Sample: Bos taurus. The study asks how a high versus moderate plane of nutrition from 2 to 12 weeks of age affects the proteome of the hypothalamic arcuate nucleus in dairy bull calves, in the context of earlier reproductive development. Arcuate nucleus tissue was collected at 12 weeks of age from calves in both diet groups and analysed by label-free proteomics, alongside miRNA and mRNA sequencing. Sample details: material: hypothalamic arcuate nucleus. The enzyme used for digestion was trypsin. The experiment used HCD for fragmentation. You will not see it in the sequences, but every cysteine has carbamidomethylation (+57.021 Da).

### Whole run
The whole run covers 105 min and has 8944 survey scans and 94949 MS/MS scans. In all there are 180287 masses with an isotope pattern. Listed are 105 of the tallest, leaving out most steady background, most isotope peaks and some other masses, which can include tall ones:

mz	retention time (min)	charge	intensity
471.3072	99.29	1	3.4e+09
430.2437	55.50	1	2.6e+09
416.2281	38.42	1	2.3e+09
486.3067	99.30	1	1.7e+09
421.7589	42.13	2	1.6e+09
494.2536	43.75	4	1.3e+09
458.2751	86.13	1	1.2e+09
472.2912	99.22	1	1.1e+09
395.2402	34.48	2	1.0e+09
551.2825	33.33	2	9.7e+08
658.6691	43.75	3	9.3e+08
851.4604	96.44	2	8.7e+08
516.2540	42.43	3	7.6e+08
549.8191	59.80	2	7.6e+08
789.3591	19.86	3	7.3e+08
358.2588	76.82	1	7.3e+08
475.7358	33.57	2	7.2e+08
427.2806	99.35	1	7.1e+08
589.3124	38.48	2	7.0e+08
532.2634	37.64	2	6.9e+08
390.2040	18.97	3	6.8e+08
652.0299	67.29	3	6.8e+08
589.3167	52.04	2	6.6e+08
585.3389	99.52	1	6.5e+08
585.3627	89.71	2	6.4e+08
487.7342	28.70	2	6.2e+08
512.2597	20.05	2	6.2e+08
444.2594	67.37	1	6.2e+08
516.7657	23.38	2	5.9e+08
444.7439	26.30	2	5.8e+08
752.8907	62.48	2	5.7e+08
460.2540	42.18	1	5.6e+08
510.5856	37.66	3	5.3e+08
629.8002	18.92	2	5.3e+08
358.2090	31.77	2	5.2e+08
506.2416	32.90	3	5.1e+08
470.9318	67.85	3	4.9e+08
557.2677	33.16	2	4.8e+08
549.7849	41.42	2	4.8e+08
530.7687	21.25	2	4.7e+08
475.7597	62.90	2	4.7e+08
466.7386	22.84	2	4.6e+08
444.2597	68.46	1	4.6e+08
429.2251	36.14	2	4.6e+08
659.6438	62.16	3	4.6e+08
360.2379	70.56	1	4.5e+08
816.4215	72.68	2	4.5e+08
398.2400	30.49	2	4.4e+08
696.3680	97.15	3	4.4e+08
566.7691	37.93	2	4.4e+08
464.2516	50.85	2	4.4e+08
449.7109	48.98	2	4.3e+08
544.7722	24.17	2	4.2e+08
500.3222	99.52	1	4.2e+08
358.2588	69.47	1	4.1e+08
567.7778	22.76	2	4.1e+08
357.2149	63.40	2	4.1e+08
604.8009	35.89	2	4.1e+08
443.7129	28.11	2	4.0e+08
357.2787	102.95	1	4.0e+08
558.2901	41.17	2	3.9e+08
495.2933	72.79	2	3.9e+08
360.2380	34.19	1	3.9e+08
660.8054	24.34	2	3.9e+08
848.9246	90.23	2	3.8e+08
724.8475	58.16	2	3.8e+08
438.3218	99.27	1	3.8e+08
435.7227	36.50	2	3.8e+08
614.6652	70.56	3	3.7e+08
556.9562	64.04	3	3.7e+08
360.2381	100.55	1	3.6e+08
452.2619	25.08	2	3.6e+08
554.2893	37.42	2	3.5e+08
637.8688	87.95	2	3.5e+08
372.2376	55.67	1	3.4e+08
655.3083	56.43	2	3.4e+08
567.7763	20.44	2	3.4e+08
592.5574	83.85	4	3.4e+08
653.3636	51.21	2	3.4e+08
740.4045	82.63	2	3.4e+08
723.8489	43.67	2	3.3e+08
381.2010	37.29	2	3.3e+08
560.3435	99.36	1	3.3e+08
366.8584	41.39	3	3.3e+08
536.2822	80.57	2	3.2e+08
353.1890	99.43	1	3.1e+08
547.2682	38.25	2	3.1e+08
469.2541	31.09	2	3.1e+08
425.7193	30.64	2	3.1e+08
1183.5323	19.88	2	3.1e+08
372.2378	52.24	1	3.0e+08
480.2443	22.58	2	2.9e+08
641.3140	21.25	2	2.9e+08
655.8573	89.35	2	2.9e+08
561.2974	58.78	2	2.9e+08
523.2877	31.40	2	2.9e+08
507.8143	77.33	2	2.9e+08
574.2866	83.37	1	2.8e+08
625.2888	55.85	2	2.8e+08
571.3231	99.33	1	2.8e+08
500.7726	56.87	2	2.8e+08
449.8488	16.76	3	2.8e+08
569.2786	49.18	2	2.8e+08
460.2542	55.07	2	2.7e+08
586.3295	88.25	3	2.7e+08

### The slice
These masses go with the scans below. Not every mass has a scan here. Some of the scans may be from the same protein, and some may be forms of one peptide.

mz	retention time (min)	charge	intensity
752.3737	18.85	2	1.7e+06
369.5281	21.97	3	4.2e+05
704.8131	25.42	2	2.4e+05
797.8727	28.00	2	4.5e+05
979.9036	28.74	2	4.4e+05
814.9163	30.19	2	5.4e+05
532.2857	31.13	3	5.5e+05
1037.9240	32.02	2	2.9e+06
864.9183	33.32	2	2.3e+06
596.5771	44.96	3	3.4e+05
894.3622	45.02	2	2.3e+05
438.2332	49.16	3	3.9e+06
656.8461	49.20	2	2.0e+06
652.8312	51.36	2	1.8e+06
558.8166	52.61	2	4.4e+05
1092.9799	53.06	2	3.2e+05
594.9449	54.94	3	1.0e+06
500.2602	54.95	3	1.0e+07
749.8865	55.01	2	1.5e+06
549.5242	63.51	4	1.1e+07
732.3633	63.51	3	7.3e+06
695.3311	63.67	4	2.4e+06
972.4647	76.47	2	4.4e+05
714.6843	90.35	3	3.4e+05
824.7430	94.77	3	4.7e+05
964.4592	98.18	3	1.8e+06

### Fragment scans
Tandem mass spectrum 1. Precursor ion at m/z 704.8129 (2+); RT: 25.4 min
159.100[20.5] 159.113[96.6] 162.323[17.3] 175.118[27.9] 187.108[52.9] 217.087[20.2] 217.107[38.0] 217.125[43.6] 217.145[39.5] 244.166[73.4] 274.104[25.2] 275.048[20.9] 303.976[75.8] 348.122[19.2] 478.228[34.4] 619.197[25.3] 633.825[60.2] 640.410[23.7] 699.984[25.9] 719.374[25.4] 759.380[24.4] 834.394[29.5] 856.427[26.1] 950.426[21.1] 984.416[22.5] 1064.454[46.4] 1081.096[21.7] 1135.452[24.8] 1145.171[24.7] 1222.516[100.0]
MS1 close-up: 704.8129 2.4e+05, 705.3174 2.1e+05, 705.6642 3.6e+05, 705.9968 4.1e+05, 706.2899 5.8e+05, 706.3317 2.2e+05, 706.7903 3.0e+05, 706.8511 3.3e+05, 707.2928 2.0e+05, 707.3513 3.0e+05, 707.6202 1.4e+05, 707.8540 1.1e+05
Possible sequences: {"SVSADDDLQESSR": "confident"}
Protein: Negative elongation factor E (NELFE, Q0V898)
Assignments: 159.113: a2, 175.118: y1, 187.108: b2, 274.104: internal SAD, 478.228: y4, 719.374: y6, 834.394: y7, 1064.454: y9, 1222.516: y11

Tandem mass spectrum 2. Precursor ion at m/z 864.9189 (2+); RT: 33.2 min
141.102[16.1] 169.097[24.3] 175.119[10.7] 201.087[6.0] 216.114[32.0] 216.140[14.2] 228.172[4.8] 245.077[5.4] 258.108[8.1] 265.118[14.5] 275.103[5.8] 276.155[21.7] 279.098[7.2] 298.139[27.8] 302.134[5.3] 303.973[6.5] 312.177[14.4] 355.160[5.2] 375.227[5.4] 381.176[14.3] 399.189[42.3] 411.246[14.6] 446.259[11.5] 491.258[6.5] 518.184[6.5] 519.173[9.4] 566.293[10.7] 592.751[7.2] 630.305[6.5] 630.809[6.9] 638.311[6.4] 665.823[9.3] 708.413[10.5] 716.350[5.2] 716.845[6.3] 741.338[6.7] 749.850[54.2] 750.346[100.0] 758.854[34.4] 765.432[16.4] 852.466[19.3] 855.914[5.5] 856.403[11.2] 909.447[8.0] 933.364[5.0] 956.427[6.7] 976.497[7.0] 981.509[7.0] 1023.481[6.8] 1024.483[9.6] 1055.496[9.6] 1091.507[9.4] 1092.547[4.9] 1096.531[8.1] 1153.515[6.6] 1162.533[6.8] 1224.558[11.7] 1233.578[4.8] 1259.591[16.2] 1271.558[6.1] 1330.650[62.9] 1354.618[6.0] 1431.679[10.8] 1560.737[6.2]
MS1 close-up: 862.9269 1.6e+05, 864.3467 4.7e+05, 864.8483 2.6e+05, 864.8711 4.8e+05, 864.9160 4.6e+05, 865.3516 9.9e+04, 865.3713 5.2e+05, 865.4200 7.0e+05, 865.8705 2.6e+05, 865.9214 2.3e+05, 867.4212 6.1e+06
Possible sequences: none found

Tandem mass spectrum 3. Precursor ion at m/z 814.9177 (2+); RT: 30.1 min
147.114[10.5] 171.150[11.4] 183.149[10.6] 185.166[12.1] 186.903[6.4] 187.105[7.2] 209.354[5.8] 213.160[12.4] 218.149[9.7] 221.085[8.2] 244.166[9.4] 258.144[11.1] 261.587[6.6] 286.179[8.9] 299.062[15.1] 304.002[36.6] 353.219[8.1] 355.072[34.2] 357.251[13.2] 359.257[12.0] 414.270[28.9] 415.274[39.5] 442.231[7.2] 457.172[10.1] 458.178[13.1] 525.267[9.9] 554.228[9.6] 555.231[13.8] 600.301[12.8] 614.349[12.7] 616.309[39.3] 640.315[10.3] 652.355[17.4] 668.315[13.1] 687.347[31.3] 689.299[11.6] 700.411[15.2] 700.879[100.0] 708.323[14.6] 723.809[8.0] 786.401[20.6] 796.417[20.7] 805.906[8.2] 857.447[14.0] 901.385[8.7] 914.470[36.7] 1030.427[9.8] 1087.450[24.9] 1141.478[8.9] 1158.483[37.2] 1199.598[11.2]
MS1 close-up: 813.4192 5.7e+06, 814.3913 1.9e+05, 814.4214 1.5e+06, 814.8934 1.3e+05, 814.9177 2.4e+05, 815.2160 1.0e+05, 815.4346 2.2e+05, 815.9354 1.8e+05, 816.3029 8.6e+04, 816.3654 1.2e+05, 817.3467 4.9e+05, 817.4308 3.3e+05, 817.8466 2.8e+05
Possible sequences: {"VVSSGPSTGAVAPAN[Deamidated]SAR": "likely"}
Protein: PDZ and LIM domain 5 (PDLIM5, G3MY19), if the peptide is right
Assignments: 171.150: a2, 286.179: b3, 600.301: y13(2+), 616.309: y6, 687.347: y7, 786.401: y8, 805.906: p-18(2+), 857.447: y9, 914.470: y10, 1199.598: y13

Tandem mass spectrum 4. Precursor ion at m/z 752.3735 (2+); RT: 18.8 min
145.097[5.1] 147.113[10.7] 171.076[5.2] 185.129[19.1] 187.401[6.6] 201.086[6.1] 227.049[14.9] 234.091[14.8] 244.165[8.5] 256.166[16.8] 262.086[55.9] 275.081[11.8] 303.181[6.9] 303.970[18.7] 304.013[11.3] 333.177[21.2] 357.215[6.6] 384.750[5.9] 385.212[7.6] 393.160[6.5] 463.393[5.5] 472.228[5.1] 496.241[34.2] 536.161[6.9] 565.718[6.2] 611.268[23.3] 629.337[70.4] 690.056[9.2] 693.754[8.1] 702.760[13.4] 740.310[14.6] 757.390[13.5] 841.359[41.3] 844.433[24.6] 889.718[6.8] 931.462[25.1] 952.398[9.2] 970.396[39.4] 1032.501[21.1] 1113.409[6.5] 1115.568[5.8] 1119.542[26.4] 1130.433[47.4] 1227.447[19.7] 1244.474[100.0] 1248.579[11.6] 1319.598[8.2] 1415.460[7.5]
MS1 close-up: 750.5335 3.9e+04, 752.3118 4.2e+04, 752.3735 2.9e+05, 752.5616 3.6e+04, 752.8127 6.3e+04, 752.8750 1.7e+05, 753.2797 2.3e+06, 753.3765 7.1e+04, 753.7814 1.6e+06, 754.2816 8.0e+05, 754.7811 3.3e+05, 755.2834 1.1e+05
Possible sequences: {"LAAESTSSQPTQQR": "confident"}
Protein: Dystrobrevin alpha (DTNA, A0A3Q1MGW6)
Assignments: 185.129: b2, 256.166: b3, 303.181: y2, 357.215: a4, 385.212: b4, 629.337: y5, 757.390: y6, 844.433: y7, 931.462: y8, 1032.501: y9, 1119.542: y10, 1248.579: y11, 1319.598: y12
Probable second peptide in the scan: TCNCETEDYGEK/2 at m/z 753.28, with 147.113: y1, 262.086: b2, 333.177: y3, 496.241: y4, 536.161: b4, 611.268: y5, 740.310: y6, 841.359: y7, 970.396: y8, 1130.433: y9, 1244.474: y10

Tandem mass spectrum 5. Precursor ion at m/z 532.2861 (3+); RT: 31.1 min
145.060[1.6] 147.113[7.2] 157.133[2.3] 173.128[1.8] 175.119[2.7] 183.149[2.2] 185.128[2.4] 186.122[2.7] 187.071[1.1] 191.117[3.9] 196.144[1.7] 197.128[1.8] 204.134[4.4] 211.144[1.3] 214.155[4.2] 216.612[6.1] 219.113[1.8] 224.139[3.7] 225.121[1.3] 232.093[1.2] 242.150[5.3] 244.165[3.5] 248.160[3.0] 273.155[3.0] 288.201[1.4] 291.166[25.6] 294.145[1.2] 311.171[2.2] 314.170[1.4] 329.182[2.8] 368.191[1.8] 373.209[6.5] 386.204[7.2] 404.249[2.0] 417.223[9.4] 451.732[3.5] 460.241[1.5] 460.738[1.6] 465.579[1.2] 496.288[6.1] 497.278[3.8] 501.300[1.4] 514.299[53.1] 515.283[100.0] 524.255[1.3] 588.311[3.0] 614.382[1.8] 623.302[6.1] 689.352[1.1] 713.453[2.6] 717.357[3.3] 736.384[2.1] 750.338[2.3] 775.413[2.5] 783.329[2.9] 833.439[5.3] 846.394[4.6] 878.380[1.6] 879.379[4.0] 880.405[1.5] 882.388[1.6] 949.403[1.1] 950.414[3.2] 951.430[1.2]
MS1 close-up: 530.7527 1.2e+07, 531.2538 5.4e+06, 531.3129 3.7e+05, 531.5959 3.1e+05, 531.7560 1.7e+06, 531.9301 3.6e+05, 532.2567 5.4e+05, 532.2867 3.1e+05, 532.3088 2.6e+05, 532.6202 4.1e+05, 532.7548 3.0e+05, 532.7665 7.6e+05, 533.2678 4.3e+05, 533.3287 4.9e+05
Possible sequences: {"SIHDTDNVVIKPEK": "probable"}
Protein: Calcitonin gene-related peptide type 1 receptor (CALCRL, A6QP74)
Assignments: 147.113: y1, 173.128: a2, 242.150: y4-18(2+), 373.209: y3, 465.579: y12(3+), 501.300: y4, 614.382: y5, 689.352: y12-17(2+), 713.453: y6, 783.329: b7, 882.388: b8

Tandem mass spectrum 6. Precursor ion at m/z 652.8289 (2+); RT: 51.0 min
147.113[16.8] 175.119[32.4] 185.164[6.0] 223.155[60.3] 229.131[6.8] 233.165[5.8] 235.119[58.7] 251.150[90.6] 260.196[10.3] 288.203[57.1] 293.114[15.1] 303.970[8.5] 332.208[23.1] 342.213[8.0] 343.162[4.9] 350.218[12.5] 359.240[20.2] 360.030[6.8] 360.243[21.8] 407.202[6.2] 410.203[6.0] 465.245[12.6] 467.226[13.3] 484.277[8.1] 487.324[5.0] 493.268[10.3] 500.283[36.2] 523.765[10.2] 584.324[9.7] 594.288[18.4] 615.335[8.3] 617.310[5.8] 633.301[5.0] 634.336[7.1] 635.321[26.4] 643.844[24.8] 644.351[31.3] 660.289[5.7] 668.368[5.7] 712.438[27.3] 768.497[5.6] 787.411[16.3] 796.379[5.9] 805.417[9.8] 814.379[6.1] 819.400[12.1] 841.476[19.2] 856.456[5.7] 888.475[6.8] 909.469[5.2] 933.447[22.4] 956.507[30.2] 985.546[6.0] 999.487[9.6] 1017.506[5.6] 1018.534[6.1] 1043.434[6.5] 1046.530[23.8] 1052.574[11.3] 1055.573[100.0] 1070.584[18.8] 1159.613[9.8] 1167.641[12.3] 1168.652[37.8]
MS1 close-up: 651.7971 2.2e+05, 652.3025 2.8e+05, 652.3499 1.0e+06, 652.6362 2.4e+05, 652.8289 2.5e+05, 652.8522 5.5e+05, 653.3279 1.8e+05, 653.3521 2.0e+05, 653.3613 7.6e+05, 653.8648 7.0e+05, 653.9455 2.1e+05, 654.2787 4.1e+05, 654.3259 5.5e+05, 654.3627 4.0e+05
Possible sequences: not identified
Several fragments fit a peptide of similar m/z: HLVDEPQNLIK/2 at m/z 653.36, with 147.113: y1, 251.150: b2, 260.196: y2, 350.218: b3, 465.245: b4, 487.324: y4, 594.288: b5, 712.438: y6, 819.400: b7, 841.476: y7, 933.447: b8, 956.507: y8, 1046.530: b9, 1055.573: y9, 1159.613: b10, 1168.652: y10

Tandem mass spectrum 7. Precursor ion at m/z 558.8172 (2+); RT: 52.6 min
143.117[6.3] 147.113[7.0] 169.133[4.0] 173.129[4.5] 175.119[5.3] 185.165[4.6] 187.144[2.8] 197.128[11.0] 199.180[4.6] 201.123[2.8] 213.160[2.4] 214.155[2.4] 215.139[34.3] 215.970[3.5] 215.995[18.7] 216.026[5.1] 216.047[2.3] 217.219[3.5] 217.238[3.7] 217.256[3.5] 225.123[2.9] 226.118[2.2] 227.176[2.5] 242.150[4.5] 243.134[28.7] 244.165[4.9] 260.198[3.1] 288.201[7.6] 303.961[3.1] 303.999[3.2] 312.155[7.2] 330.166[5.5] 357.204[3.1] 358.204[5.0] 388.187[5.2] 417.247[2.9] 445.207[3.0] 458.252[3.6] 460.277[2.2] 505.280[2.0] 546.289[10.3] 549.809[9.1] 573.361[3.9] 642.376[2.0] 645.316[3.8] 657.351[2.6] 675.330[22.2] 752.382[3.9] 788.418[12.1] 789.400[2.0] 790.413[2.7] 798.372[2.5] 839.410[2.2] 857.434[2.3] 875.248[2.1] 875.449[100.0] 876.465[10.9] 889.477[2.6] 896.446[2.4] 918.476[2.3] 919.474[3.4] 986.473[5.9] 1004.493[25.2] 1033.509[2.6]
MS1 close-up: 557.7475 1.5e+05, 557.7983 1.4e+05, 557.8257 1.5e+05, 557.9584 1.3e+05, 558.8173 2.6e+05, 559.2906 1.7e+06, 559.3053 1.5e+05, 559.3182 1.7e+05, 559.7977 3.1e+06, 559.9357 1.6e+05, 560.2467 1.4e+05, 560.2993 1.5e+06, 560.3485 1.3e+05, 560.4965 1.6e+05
Possible sequences: {"QLSSQLAELK": "probable"}
Protein: Inositol 1,4,5-trisphosphate-gated calcium channel ITPR2 (ITPR2, Q8WN96)
Assignments: 147.113: y1, 214.155: a2, 225.123: b2-17, 242.150: b2, 260.198: y2, 312.155: b3-17, 460.277: y4, 549.809: p-18(2+), 573.361: y5, 657.351: b6, 857.434: b8

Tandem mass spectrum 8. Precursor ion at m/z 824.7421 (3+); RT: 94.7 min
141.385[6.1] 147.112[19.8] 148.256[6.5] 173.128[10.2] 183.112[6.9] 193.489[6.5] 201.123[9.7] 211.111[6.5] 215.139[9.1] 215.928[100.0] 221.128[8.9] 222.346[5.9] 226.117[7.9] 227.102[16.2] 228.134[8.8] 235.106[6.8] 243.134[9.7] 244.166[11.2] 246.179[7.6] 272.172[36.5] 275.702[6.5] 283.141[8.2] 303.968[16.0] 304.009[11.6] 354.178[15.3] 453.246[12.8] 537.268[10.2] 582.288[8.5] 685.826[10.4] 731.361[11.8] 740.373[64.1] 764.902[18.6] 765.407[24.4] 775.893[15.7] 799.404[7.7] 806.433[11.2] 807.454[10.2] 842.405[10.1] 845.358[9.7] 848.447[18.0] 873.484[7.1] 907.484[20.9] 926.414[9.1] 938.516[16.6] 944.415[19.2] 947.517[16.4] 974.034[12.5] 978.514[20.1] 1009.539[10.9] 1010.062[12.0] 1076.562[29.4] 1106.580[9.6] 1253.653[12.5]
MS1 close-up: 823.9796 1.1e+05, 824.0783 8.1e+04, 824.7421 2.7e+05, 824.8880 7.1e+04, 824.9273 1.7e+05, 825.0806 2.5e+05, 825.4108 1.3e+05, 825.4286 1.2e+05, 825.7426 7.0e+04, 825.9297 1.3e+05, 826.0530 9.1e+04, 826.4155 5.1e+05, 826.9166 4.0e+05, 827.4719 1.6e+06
Possible sequences: {"NAIDDGCVVPGAGAVEVAM[Oxidation]AEALVK": "probable"}
Protein: T-complex protein 1 subunit zeta (CCT6A, Q3MHL7)
Assignments: 147.112: y1, 246.179: y2, 764.902: y16(2+), 765.407: y16(2+) isotope, 845.358: b8, 848.447: y8, 926.414: b9-18, 944.415: b9, 947.517: y9, 1076.562: y10

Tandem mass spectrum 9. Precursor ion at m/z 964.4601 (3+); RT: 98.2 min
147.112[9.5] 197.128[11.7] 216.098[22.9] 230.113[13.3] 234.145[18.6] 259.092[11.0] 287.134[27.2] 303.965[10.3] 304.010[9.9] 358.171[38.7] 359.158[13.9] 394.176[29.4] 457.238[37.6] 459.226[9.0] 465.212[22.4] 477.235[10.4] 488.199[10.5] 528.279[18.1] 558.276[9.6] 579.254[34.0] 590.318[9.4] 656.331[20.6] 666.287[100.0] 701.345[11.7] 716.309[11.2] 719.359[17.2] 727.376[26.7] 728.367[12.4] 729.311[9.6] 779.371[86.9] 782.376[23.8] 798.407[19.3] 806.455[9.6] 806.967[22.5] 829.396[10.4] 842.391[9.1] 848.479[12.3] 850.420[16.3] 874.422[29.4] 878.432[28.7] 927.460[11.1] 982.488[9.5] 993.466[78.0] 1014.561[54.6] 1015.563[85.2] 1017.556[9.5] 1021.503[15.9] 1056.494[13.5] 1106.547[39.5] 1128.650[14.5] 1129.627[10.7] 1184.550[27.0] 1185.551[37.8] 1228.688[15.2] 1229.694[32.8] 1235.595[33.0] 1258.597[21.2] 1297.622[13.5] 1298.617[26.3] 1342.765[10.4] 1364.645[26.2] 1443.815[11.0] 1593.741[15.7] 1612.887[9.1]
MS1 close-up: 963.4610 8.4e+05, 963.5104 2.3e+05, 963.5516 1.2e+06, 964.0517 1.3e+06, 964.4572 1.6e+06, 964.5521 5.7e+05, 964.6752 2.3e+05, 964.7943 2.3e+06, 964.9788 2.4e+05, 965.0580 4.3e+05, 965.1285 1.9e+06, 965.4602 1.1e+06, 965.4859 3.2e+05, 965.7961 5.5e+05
Possible sequences: {"SQAAVAQAAEEEITQEEIDVLSNACSK": "confident"}
Protein: a variant or close relative of Mitochondrial proton/calcium exchanger protein (LETM1, Q0VCA3)
Assignments: 147.112: y1, 216.098: b2, 230.113: internal TQ, 234.145: y2, 259.092: internal EE, 287.134: b3, 358.171: b4, 359.158: internal TQE, 394.176: y3, 457.238: b5, 465.212: y4, 488.199: internal TQEE, 528.279: b6, 579.254: y5, 656.331: b7, 666.287: y6, 727.376: b8, 779.371: y7, 798.407: b9, 878.432: y8, 927.460: b10, 993.466: y9, 1056.494: b11, 1106.547: y10, 1185.551: b12, 1235.595: y11, 1258.597: y23-18(2+), 1298.617: b13, 1364.645: y12, 1593.741: y14

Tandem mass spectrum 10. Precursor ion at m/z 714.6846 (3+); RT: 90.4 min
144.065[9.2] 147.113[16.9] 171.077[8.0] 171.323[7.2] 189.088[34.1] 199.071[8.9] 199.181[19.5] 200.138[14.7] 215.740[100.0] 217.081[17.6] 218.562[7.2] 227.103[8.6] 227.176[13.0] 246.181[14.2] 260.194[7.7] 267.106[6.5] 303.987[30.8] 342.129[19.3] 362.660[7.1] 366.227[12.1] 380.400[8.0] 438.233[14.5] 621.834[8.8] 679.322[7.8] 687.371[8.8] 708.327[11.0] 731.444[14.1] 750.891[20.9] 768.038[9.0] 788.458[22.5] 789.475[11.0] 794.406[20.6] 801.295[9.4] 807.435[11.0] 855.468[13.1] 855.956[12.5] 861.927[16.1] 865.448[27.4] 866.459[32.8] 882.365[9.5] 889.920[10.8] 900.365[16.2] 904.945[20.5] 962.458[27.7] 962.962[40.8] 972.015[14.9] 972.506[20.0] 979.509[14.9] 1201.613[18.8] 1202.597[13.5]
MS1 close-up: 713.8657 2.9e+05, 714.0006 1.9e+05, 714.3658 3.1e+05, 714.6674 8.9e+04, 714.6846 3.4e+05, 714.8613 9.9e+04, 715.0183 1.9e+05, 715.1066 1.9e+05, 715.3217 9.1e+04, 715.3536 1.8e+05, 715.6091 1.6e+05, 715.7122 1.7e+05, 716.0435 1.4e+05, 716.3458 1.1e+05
Possible sequences: {"EEFEHEVPEDLGPLQFVK": "probable"}
Protein: Polyunsaturated fatty acid lipoxygenase ALOX15 (ALOX12, F1MFA8)
Assignments: 147.113: y1, 246.181: y2, 366.227: y6(2+), 621.834: y11(2+), 731.444: y6, 788.458: y7, 801.295: b6, 882.365: b7-18, 900.365: b7

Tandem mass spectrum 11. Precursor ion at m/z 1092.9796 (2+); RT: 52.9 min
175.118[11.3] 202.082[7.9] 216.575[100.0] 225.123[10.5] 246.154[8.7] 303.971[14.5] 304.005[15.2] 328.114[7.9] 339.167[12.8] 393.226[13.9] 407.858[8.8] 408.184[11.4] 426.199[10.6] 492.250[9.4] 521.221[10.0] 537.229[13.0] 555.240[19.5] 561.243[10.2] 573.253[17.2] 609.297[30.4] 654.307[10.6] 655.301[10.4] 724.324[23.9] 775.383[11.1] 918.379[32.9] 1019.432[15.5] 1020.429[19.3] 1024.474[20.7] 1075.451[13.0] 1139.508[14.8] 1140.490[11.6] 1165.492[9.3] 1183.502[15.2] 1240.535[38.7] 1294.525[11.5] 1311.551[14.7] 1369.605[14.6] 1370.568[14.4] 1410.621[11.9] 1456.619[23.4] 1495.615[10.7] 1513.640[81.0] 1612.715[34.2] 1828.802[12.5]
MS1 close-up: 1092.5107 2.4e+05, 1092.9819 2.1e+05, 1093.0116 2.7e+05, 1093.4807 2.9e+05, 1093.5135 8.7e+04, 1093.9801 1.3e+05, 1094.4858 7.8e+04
Possible sequences: {"ELNSEVGSETDSNVDSEFAR": "confident"}
Protein: Dystrobrevin alpha (DTNA, A0A3Q1MGW6)
Assignments: 175.118: y1, 202.082: internal NS, 225.123: b2-18, 246.154: y2, 339.167: b3-18, 393.226: y3, 426.199: b4-18, 555.240: b5-18, 561.243: y10-18(2+), 573.253: b5, 609.297: y5, 654.307: b6-18, 655.301: b6-17, 724.324: y6, 1024.474: y9, 1139.508: y10, 1240.535: y11, 1369.605: y12, 1456.619: y13, 1495.615: y14-18, 1513.640: y14, 1612.715: y15, 1828.802: y17

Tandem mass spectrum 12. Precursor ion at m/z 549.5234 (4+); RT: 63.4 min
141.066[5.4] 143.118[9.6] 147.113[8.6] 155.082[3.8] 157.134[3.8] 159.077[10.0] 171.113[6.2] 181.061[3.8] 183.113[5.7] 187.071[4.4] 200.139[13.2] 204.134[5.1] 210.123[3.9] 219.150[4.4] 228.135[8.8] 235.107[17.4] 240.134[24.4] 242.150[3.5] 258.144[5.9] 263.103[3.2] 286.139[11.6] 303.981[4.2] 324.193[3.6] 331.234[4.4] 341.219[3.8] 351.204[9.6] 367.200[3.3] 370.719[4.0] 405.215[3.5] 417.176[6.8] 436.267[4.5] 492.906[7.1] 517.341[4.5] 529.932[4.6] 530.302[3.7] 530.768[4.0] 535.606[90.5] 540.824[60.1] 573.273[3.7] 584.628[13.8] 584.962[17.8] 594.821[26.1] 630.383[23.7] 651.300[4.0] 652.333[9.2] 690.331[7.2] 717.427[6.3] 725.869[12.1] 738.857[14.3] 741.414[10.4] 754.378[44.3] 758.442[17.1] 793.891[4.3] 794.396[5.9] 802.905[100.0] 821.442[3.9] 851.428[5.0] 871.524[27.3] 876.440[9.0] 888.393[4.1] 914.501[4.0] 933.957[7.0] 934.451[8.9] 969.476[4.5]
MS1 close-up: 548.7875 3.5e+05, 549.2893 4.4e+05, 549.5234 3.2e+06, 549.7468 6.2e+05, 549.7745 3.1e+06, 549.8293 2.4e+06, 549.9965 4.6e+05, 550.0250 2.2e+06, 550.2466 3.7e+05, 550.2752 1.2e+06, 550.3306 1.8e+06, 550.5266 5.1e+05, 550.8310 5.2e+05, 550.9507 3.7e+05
Possible sequences: {"GTVADFPGFDERADAETLRK": "confident"}
Protein: Annexin A5 (ANXA5, P81287)
Assignments: 141.066: b2-18, 143.118: internal VA-28, 147.113: y1, 155.082: internal PG, 159.077: b2, 171.113: internal VA, 187.071: internal AD, 200.139: y3-17(2+), 235.107: internal DF-28, 240.134: b3-18, 258.144: b3, 263.103: internal DF, 286.139: internal VAD, 417.176: internal DFPG, 517.341: y4, 530.302: y9(2+), 535.606: y14(3+), 573.273: b6-18, 584.628: y15(3+), 584.962: y15(3+) isotope, 594.821: y10(2+), 652.333: y11(2+), 717.427: y6, 725.869: y12(2+), 754.378: y13(2+), 794.396: y14-17(2+), 802.905: y14(2+), 876.440: y15(2+), 933.957: y16(2+), 934.451: y16(2+) isotope, 969.476: y17(2+)

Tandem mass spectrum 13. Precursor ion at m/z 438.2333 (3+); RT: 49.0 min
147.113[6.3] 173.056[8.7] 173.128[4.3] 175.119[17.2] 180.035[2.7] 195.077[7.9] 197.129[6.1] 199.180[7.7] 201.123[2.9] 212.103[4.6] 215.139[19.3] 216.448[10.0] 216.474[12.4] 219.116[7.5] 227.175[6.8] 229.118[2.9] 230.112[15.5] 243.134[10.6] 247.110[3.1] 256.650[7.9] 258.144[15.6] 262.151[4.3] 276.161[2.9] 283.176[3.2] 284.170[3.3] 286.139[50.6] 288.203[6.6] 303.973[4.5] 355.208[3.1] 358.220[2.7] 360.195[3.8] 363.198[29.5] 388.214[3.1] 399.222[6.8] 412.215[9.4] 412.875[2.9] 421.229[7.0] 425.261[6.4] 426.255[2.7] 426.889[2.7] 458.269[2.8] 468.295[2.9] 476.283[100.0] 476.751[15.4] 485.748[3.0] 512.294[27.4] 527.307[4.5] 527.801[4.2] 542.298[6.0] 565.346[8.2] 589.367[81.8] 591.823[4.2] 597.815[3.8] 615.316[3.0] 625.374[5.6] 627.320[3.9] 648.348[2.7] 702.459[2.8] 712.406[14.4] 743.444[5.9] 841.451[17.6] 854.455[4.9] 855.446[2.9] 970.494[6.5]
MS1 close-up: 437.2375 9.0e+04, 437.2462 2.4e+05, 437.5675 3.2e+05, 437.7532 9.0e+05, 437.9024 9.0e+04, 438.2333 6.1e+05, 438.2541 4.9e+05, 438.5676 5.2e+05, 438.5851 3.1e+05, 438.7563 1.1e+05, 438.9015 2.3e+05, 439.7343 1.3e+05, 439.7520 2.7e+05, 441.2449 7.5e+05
Possible sequences: {"TQLEESISHLR": "confident"}
Protein: MICOS complex subunit MIC26 (APOO, Q148H0)
Assignments: 175.119: y1, 212.103: b2-18, 230.112: b2, 256.650: y4(2+), 288.203: y2, 421.229: y7(2+), 425.261: y3, 476.751: y8-18(2+), 485.748: y8(2+), 512.294: y4, 542.298: y9(2+), 597.815: y10-17(2+), 625.374: y5, 712.406: y6, 841.451: y7, 970.494: y8

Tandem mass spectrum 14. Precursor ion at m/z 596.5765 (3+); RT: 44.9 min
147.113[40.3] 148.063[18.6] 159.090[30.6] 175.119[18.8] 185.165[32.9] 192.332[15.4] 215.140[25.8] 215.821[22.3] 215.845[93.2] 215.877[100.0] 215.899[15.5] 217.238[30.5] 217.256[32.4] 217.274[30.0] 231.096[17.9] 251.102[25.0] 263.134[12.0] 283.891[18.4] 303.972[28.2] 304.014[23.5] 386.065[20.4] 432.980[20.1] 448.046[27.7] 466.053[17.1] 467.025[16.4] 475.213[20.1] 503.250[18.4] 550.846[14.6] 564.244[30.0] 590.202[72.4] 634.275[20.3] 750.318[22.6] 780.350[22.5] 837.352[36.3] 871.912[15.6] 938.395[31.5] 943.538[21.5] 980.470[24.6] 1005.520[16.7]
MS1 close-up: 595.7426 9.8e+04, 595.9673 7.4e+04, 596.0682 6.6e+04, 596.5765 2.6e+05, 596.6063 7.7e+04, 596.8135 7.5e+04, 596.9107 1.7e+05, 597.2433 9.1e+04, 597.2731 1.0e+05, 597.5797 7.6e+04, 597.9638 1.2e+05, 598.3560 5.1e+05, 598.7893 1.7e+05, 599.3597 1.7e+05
Possible sequences: {"HYCEPYTSWCQEK": "confident"}
Protein: MICOS complex subunit MIC26 (APOO, Q148H0)
Assignments: 147.113: y1, 159.090: immonium W, 564.244: y4, 590.202: b4, 750.318: y5, 837.352: y6, 938.395: y7

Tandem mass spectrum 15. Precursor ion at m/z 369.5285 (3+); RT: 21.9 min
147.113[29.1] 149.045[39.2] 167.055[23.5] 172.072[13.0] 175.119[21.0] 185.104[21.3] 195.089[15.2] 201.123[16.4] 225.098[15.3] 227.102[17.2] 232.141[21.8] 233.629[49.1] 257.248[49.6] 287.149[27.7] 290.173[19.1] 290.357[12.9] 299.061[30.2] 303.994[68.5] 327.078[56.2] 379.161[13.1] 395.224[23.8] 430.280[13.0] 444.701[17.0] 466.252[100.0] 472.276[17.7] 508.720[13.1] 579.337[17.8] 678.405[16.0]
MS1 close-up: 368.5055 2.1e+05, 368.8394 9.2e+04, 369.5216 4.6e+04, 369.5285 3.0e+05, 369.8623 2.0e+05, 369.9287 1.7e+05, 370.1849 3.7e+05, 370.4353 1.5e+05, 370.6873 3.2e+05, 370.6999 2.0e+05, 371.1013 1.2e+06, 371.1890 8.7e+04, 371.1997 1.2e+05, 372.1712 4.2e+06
Possible sequences: {"NGQEVLPHGR": "confident"}
Protein: Major histocompatibility complex, class II, DM beta (BOLA-DMB, A0AAA9T635)
Assignments: 172.072: b2, 175.119: y1, 185.104: y3(2+), 232.141: y2, 233.629: y4(2+), 290.173: y5(2+), 395.224: y7-18(2+), 466.252: y4, 579.337: y5, 678.405: y6

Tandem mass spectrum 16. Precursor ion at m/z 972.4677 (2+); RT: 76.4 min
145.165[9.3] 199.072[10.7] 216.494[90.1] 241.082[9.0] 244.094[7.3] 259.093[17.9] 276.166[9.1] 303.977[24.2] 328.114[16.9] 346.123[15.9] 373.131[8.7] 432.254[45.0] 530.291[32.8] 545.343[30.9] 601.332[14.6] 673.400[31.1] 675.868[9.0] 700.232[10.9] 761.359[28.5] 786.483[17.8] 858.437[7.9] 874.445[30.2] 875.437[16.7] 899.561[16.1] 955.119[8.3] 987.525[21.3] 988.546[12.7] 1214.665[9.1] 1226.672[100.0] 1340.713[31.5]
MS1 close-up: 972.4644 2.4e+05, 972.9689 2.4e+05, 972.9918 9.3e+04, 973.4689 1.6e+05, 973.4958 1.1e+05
Possible sequences: {"ESEEENPDDLIQLGVTR": "confident"}
Protein: Calcitonin gene-related peptide type 1 receptor (CALCRL, A6QP74)
Assignments: 199.072: b2-18, 241.082: internal EE-18, 244.094: internal EN, 259.093: internal EE, 276.166: y2, 328.114: b3-18, 346.123: b3, 432.254: y4, 545.343: y5, 673.400: y6, 700.232: b6-18, 786.483: y7, 899.561: y8, 1226.672: y11, 1340.713: y12

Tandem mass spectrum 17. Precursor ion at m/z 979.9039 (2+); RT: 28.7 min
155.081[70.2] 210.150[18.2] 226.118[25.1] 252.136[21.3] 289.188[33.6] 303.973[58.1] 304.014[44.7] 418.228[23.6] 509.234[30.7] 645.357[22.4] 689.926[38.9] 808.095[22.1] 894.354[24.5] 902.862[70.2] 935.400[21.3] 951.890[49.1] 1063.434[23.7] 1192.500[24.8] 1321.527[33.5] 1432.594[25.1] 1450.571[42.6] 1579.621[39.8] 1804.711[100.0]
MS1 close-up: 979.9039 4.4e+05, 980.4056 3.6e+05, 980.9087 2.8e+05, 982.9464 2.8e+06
Possible sequences: {"GPPQEEEEEEEEEEAAK": "confident"}
Protein: Hepatoma-derived growth factor (HDGF, Q9XSK7)
Assignments: 155.081: b2, 226.118: internal PQ, 252.136: b3, 289.188: y3, 418.228: y4, 509.234: b5, 894.354: y15-17(2+), 902.862: y15(2+), 1063.434: y9, 1192.500: y10, 1321.527: y11, 1450.571: y12, 1579.621: y13, 1804.711: y15

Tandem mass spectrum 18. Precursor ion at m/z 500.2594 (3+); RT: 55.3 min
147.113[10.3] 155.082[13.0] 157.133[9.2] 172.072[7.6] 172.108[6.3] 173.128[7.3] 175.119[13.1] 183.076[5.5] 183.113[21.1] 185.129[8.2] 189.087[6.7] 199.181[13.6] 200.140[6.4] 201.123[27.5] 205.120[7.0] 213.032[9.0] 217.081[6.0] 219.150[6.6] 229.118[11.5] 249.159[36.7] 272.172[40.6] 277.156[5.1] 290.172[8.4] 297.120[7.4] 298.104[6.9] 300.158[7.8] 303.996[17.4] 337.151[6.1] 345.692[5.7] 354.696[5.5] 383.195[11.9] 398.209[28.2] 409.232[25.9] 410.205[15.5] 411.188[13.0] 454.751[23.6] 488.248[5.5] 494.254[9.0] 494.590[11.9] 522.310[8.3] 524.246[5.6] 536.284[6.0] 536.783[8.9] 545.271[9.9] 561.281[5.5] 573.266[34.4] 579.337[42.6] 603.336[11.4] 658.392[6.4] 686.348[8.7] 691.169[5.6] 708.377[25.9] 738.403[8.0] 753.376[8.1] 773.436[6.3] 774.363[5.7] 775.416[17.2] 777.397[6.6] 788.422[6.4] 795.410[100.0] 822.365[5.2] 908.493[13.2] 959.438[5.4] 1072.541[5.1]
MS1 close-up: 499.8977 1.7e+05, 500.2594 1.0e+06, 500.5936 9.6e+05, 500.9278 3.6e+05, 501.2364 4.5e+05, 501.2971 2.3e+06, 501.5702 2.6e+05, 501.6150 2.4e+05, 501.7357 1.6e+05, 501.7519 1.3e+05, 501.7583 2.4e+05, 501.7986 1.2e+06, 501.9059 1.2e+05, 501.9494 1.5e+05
Possible sequences: {"QADLYISEGLHPR": "confident"}
Protein: T-complex protein 1 subunit zeta (CCT6A, Q3MHL7) (or a close relative)
Assignments: 172.108: a2, 173.128: internal IS-28, 175.119: y1, 183.076: b2-17, 183.113: internal IS-18, 189.087: internal SE-28, 201.123: internal IS, 205.120: y3(2+), 217.081: internal SE, 229.118: internal DL, 249.159: internal LY-28, 272.172: y2, 277.156: internal LY, 290.172: y5(2+), 297.120: b3-18, 298.104: b3-17, 300.158: internal ADL, 345.692: y6-18(2+), 354.696: y6(2+), 398.209: y7(2+), 409.232: y3, 410.205: b4-18, 411.188: b4-17, 454.751: y8(2+), 494.254: p-18(3+), 494.590: p-17(3+), 522.310: y4, 536.284: y9(2+), 573.266: b5-18, 579.337: y5, 686.348: b6-18, 708.377: y6, 774.363: b7-17, 777.397: y7-18, 795.410: y7, 908.493: y8, 959.438: b9-18, 1072.541: b10-18

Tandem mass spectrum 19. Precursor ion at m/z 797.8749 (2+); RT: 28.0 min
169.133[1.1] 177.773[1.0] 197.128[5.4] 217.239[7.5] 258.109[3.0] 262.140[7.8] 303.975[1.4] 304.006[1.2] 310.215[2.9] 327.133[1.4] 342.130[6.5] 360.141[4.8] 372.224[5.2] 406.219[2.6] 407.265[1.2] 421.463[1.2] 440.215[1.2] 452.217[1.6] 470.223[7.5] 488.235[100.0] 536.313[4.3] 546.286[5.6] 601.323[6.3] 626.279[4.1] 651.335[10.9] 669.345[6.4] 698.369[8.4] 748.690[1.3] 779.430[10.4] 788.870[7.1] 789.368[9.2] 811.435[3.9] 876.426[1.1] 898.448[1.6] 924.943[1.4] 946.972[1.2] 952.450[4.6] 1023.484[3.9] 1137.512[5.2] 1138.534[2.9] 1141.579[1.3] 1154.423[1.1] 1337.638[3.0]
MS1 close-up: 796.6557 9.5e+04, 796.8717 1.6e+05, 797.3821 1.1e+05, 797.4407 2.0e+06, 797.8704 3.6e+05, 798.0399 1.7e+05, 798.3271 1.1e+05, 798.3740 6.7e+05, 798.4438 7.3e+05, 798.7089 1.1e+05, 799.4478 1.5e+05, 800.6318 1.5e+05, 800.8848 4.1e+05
Possible sequences: {"QESINAYNEPNSTK": "probable"}
Protein: SWI/SNF related, matrix associated, actin dependent regulator of chromatin, subfamily a, member 5 (SMARCA5, A0A3Q1M384)
Assignments: 258.109: b2, 327.133: b3-18, 440.215: b4-18, 546.286: y5, 626.279: b6-17, 788.870: p-18(2+), 789.368: y7, 952.450: y8, 1023.484: y9, 1137.512: y10, 1337.638: y12

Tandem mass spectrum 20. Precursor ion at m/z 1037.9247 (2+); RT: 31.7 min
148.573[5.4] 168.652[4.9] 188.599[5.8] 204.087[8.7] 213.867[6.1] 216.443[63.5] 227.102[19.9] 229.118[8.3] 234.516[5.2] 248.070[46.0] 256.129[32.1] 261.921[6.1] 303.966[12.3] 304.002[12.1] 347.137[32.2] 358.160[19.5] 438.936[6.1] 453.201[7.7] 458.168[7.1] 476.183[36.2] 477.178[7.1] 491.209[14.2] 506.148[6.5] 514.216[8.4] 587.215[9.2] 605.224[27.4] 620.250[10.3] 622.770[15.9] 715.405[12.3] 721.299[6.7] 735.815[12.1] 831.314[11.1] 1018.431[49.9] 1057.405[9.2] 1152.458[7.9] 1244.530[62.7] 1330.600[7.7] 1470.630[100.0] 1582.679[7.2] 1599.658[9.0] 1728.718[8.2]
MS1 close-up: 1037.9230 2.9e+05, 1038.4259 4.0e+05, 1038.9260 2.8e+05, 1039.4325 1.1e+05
Possible sequences: {"SCVEEPEPEPEATEGDGDK": "confident"}
Protein: Hepatoma-derived growth factor (HDGF, Q9XSK7)
Assignments: 227.102: internal EP, 229.118: internal VE, 248.070: b2, 347.137: b3, 358.160: internal VEE, 453.201: internal EPEP, 458.168: b4-18, 476.183: b4, 491.209: y5, 587.215: b5-18, 605.224: b5, 620.250: y6, 622.770: y12(2+), 721.299: y7, 735.815: y14(2+), 831.314: b7, 1018.431: y10, 1057.405: b9, 1244.530: y12, 1470.630: y14, 1599.658: y15, 1728.718: y16

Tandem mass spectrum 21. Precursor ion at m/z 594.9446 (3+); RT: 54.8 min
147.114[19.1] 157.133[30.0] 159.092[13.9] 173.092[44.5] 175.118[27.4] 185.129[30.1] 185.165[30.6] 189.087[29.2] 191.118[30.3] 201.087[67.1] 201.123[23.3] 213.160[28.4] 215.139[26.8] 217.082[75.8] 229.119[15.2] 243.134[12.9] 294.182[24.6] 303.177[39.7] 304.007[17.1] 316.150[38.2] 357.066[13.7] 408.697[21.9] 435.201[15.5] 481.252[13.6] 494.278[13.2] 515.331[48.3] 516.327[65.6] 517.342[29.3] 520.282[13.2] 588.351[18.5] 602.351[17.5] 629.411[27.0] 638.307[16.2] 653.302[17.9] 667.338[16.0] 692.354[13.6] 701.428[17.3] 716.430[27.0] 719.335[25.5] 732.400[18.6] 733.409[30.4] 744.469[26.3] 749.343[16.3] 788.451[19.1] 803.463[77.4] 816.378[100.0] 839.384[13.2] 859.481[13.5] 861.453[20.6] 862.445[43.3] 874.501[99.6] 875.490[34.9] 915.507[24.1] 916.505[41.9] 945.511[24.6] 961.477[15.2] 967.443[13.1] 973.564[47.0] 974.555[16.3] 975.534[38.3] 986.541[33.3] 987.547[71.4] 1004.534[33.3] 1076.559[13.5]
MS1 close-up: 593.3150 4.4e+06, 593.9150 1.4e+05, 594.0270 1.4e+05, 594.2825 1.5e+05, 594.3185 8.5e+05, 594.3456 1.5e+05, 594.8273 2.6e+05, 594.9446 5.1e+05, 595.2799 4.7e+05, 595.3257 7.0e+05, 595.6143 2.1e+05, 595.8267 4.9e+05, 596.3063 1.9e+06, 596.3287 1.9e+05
Possible sequences: {"AFPHAEWQPSDVDQR": "probable"}
Protein: Methyltransferase-like 26 (METTL26, Q32KX8)
Assignments: 159.092: immonium W, 175.118: y1, 191.118: a2, 303.177: y2, 408.697: y7(2+), 653.302: b6, 719.335: y6, 816.378: y7, 839.384: b7, 967.443: b8

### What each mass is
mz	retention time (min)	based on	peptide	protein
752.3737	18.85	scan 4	LAAESTSSQPTQQR	DTNA
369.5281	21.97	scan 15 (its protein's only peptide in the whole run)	NGQEVLPHGR	BOLA-DMB (rests on one peptide)
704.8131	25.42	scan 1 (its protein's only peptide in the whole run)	SVSADDDLQESSR	NELFE (rests on one peptide)
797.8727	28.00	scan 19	QESINAYNEPNSTK	SMARCA5
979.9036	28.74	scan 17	GPPQEEEEEEEEEEAAK	HDGF
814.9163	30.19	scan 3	VVSSGPSTGAVAPAN[Deamidated]SAR (uncertain)	PDLIM5, if the peptide is right
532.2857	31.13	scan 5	SIHDTDNVVIKPEK	CALCRL
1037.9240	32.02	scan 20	SCVEEPEPEPEATEGDGDK	HDGF
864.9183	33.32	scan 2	not assigned	-
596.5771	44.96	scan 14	HYCEPYTSWCQEK	APOO
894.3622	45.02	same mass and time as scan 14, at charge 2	HYCEPYTSWCQEK	APOO
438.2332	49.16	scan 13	TQLEESISHLR	APOO
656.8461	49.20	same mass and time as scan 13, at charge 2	TQLEESISHLR	APOO
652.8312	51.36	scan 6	not assigned	-
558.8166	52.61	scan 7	QLSSQLAELK	ITPR2
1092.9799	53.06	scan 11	ELNSEVGSETDSNVDSEFAR	DTNA
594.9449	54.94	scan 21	AFPHAEWQPSDVDQR	METTL26
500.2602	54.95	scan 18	QADLYISEGLHPR	CCT6A (or a close relative)
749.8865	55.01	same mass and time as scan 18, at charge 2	QADLYISEGLHPR	CCT6A (or a close relative)
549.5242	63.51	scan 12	GTVADFPGFDERADAETLRK	ANXA5
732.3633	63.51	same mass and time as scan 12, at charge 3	GTVADFPGFDERADAETLRK	ANXA5
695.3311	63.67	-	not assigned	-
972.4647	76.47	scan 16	ESEEENPDDLIQLGVTR	CALCRL
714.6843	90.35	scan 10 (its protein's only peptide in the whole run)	EEFEHEVPEDLGPLQFVK	ALOX12 (rests on one peptide)
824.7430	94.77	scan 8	NAIDDGCVVPGAGAVEVAM[Oxidation]AEALVK	CCT6A
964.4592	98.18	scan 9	SQAAVAQAAEEEITQEEIDVLSNACSK	a variant or close relative of LETM1

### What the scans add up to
- Scans 4 and 11: 2 peptides of Dystrobrevin alpha (DTNA, A0A3Q1MGW6). These scans cover residues 471-484 and 661-680 of its 770 residues.
- Scans 5 and 16: 2 peptides of Calcitonin gene-related peptide type 1 receptor (CALCRL, A6QP74). These scans cover residues 23-39 and 446-459 of its 462 residues.
- Scans 8 and 18: 2 peptides of T-complex protein 1 subunit zeta (CCT6A, Q3MHL7). These scans cover residues 105-117 and 400-424 of its 531 residues. 1 of the peptides could also come from a close relative.
- Scans 13 and 14: 2 peptides of MICOS complex subunit MIC26 (APOO, Q148H0). These scans cover residues 58-81 of its 198 residues.
- Scans 17 and 20: 2 peptides of Hepatoma-derived growth factor (HDGF, Q9XSK7). These scans cover residues 107-125 and 209-225 of its 239 residues.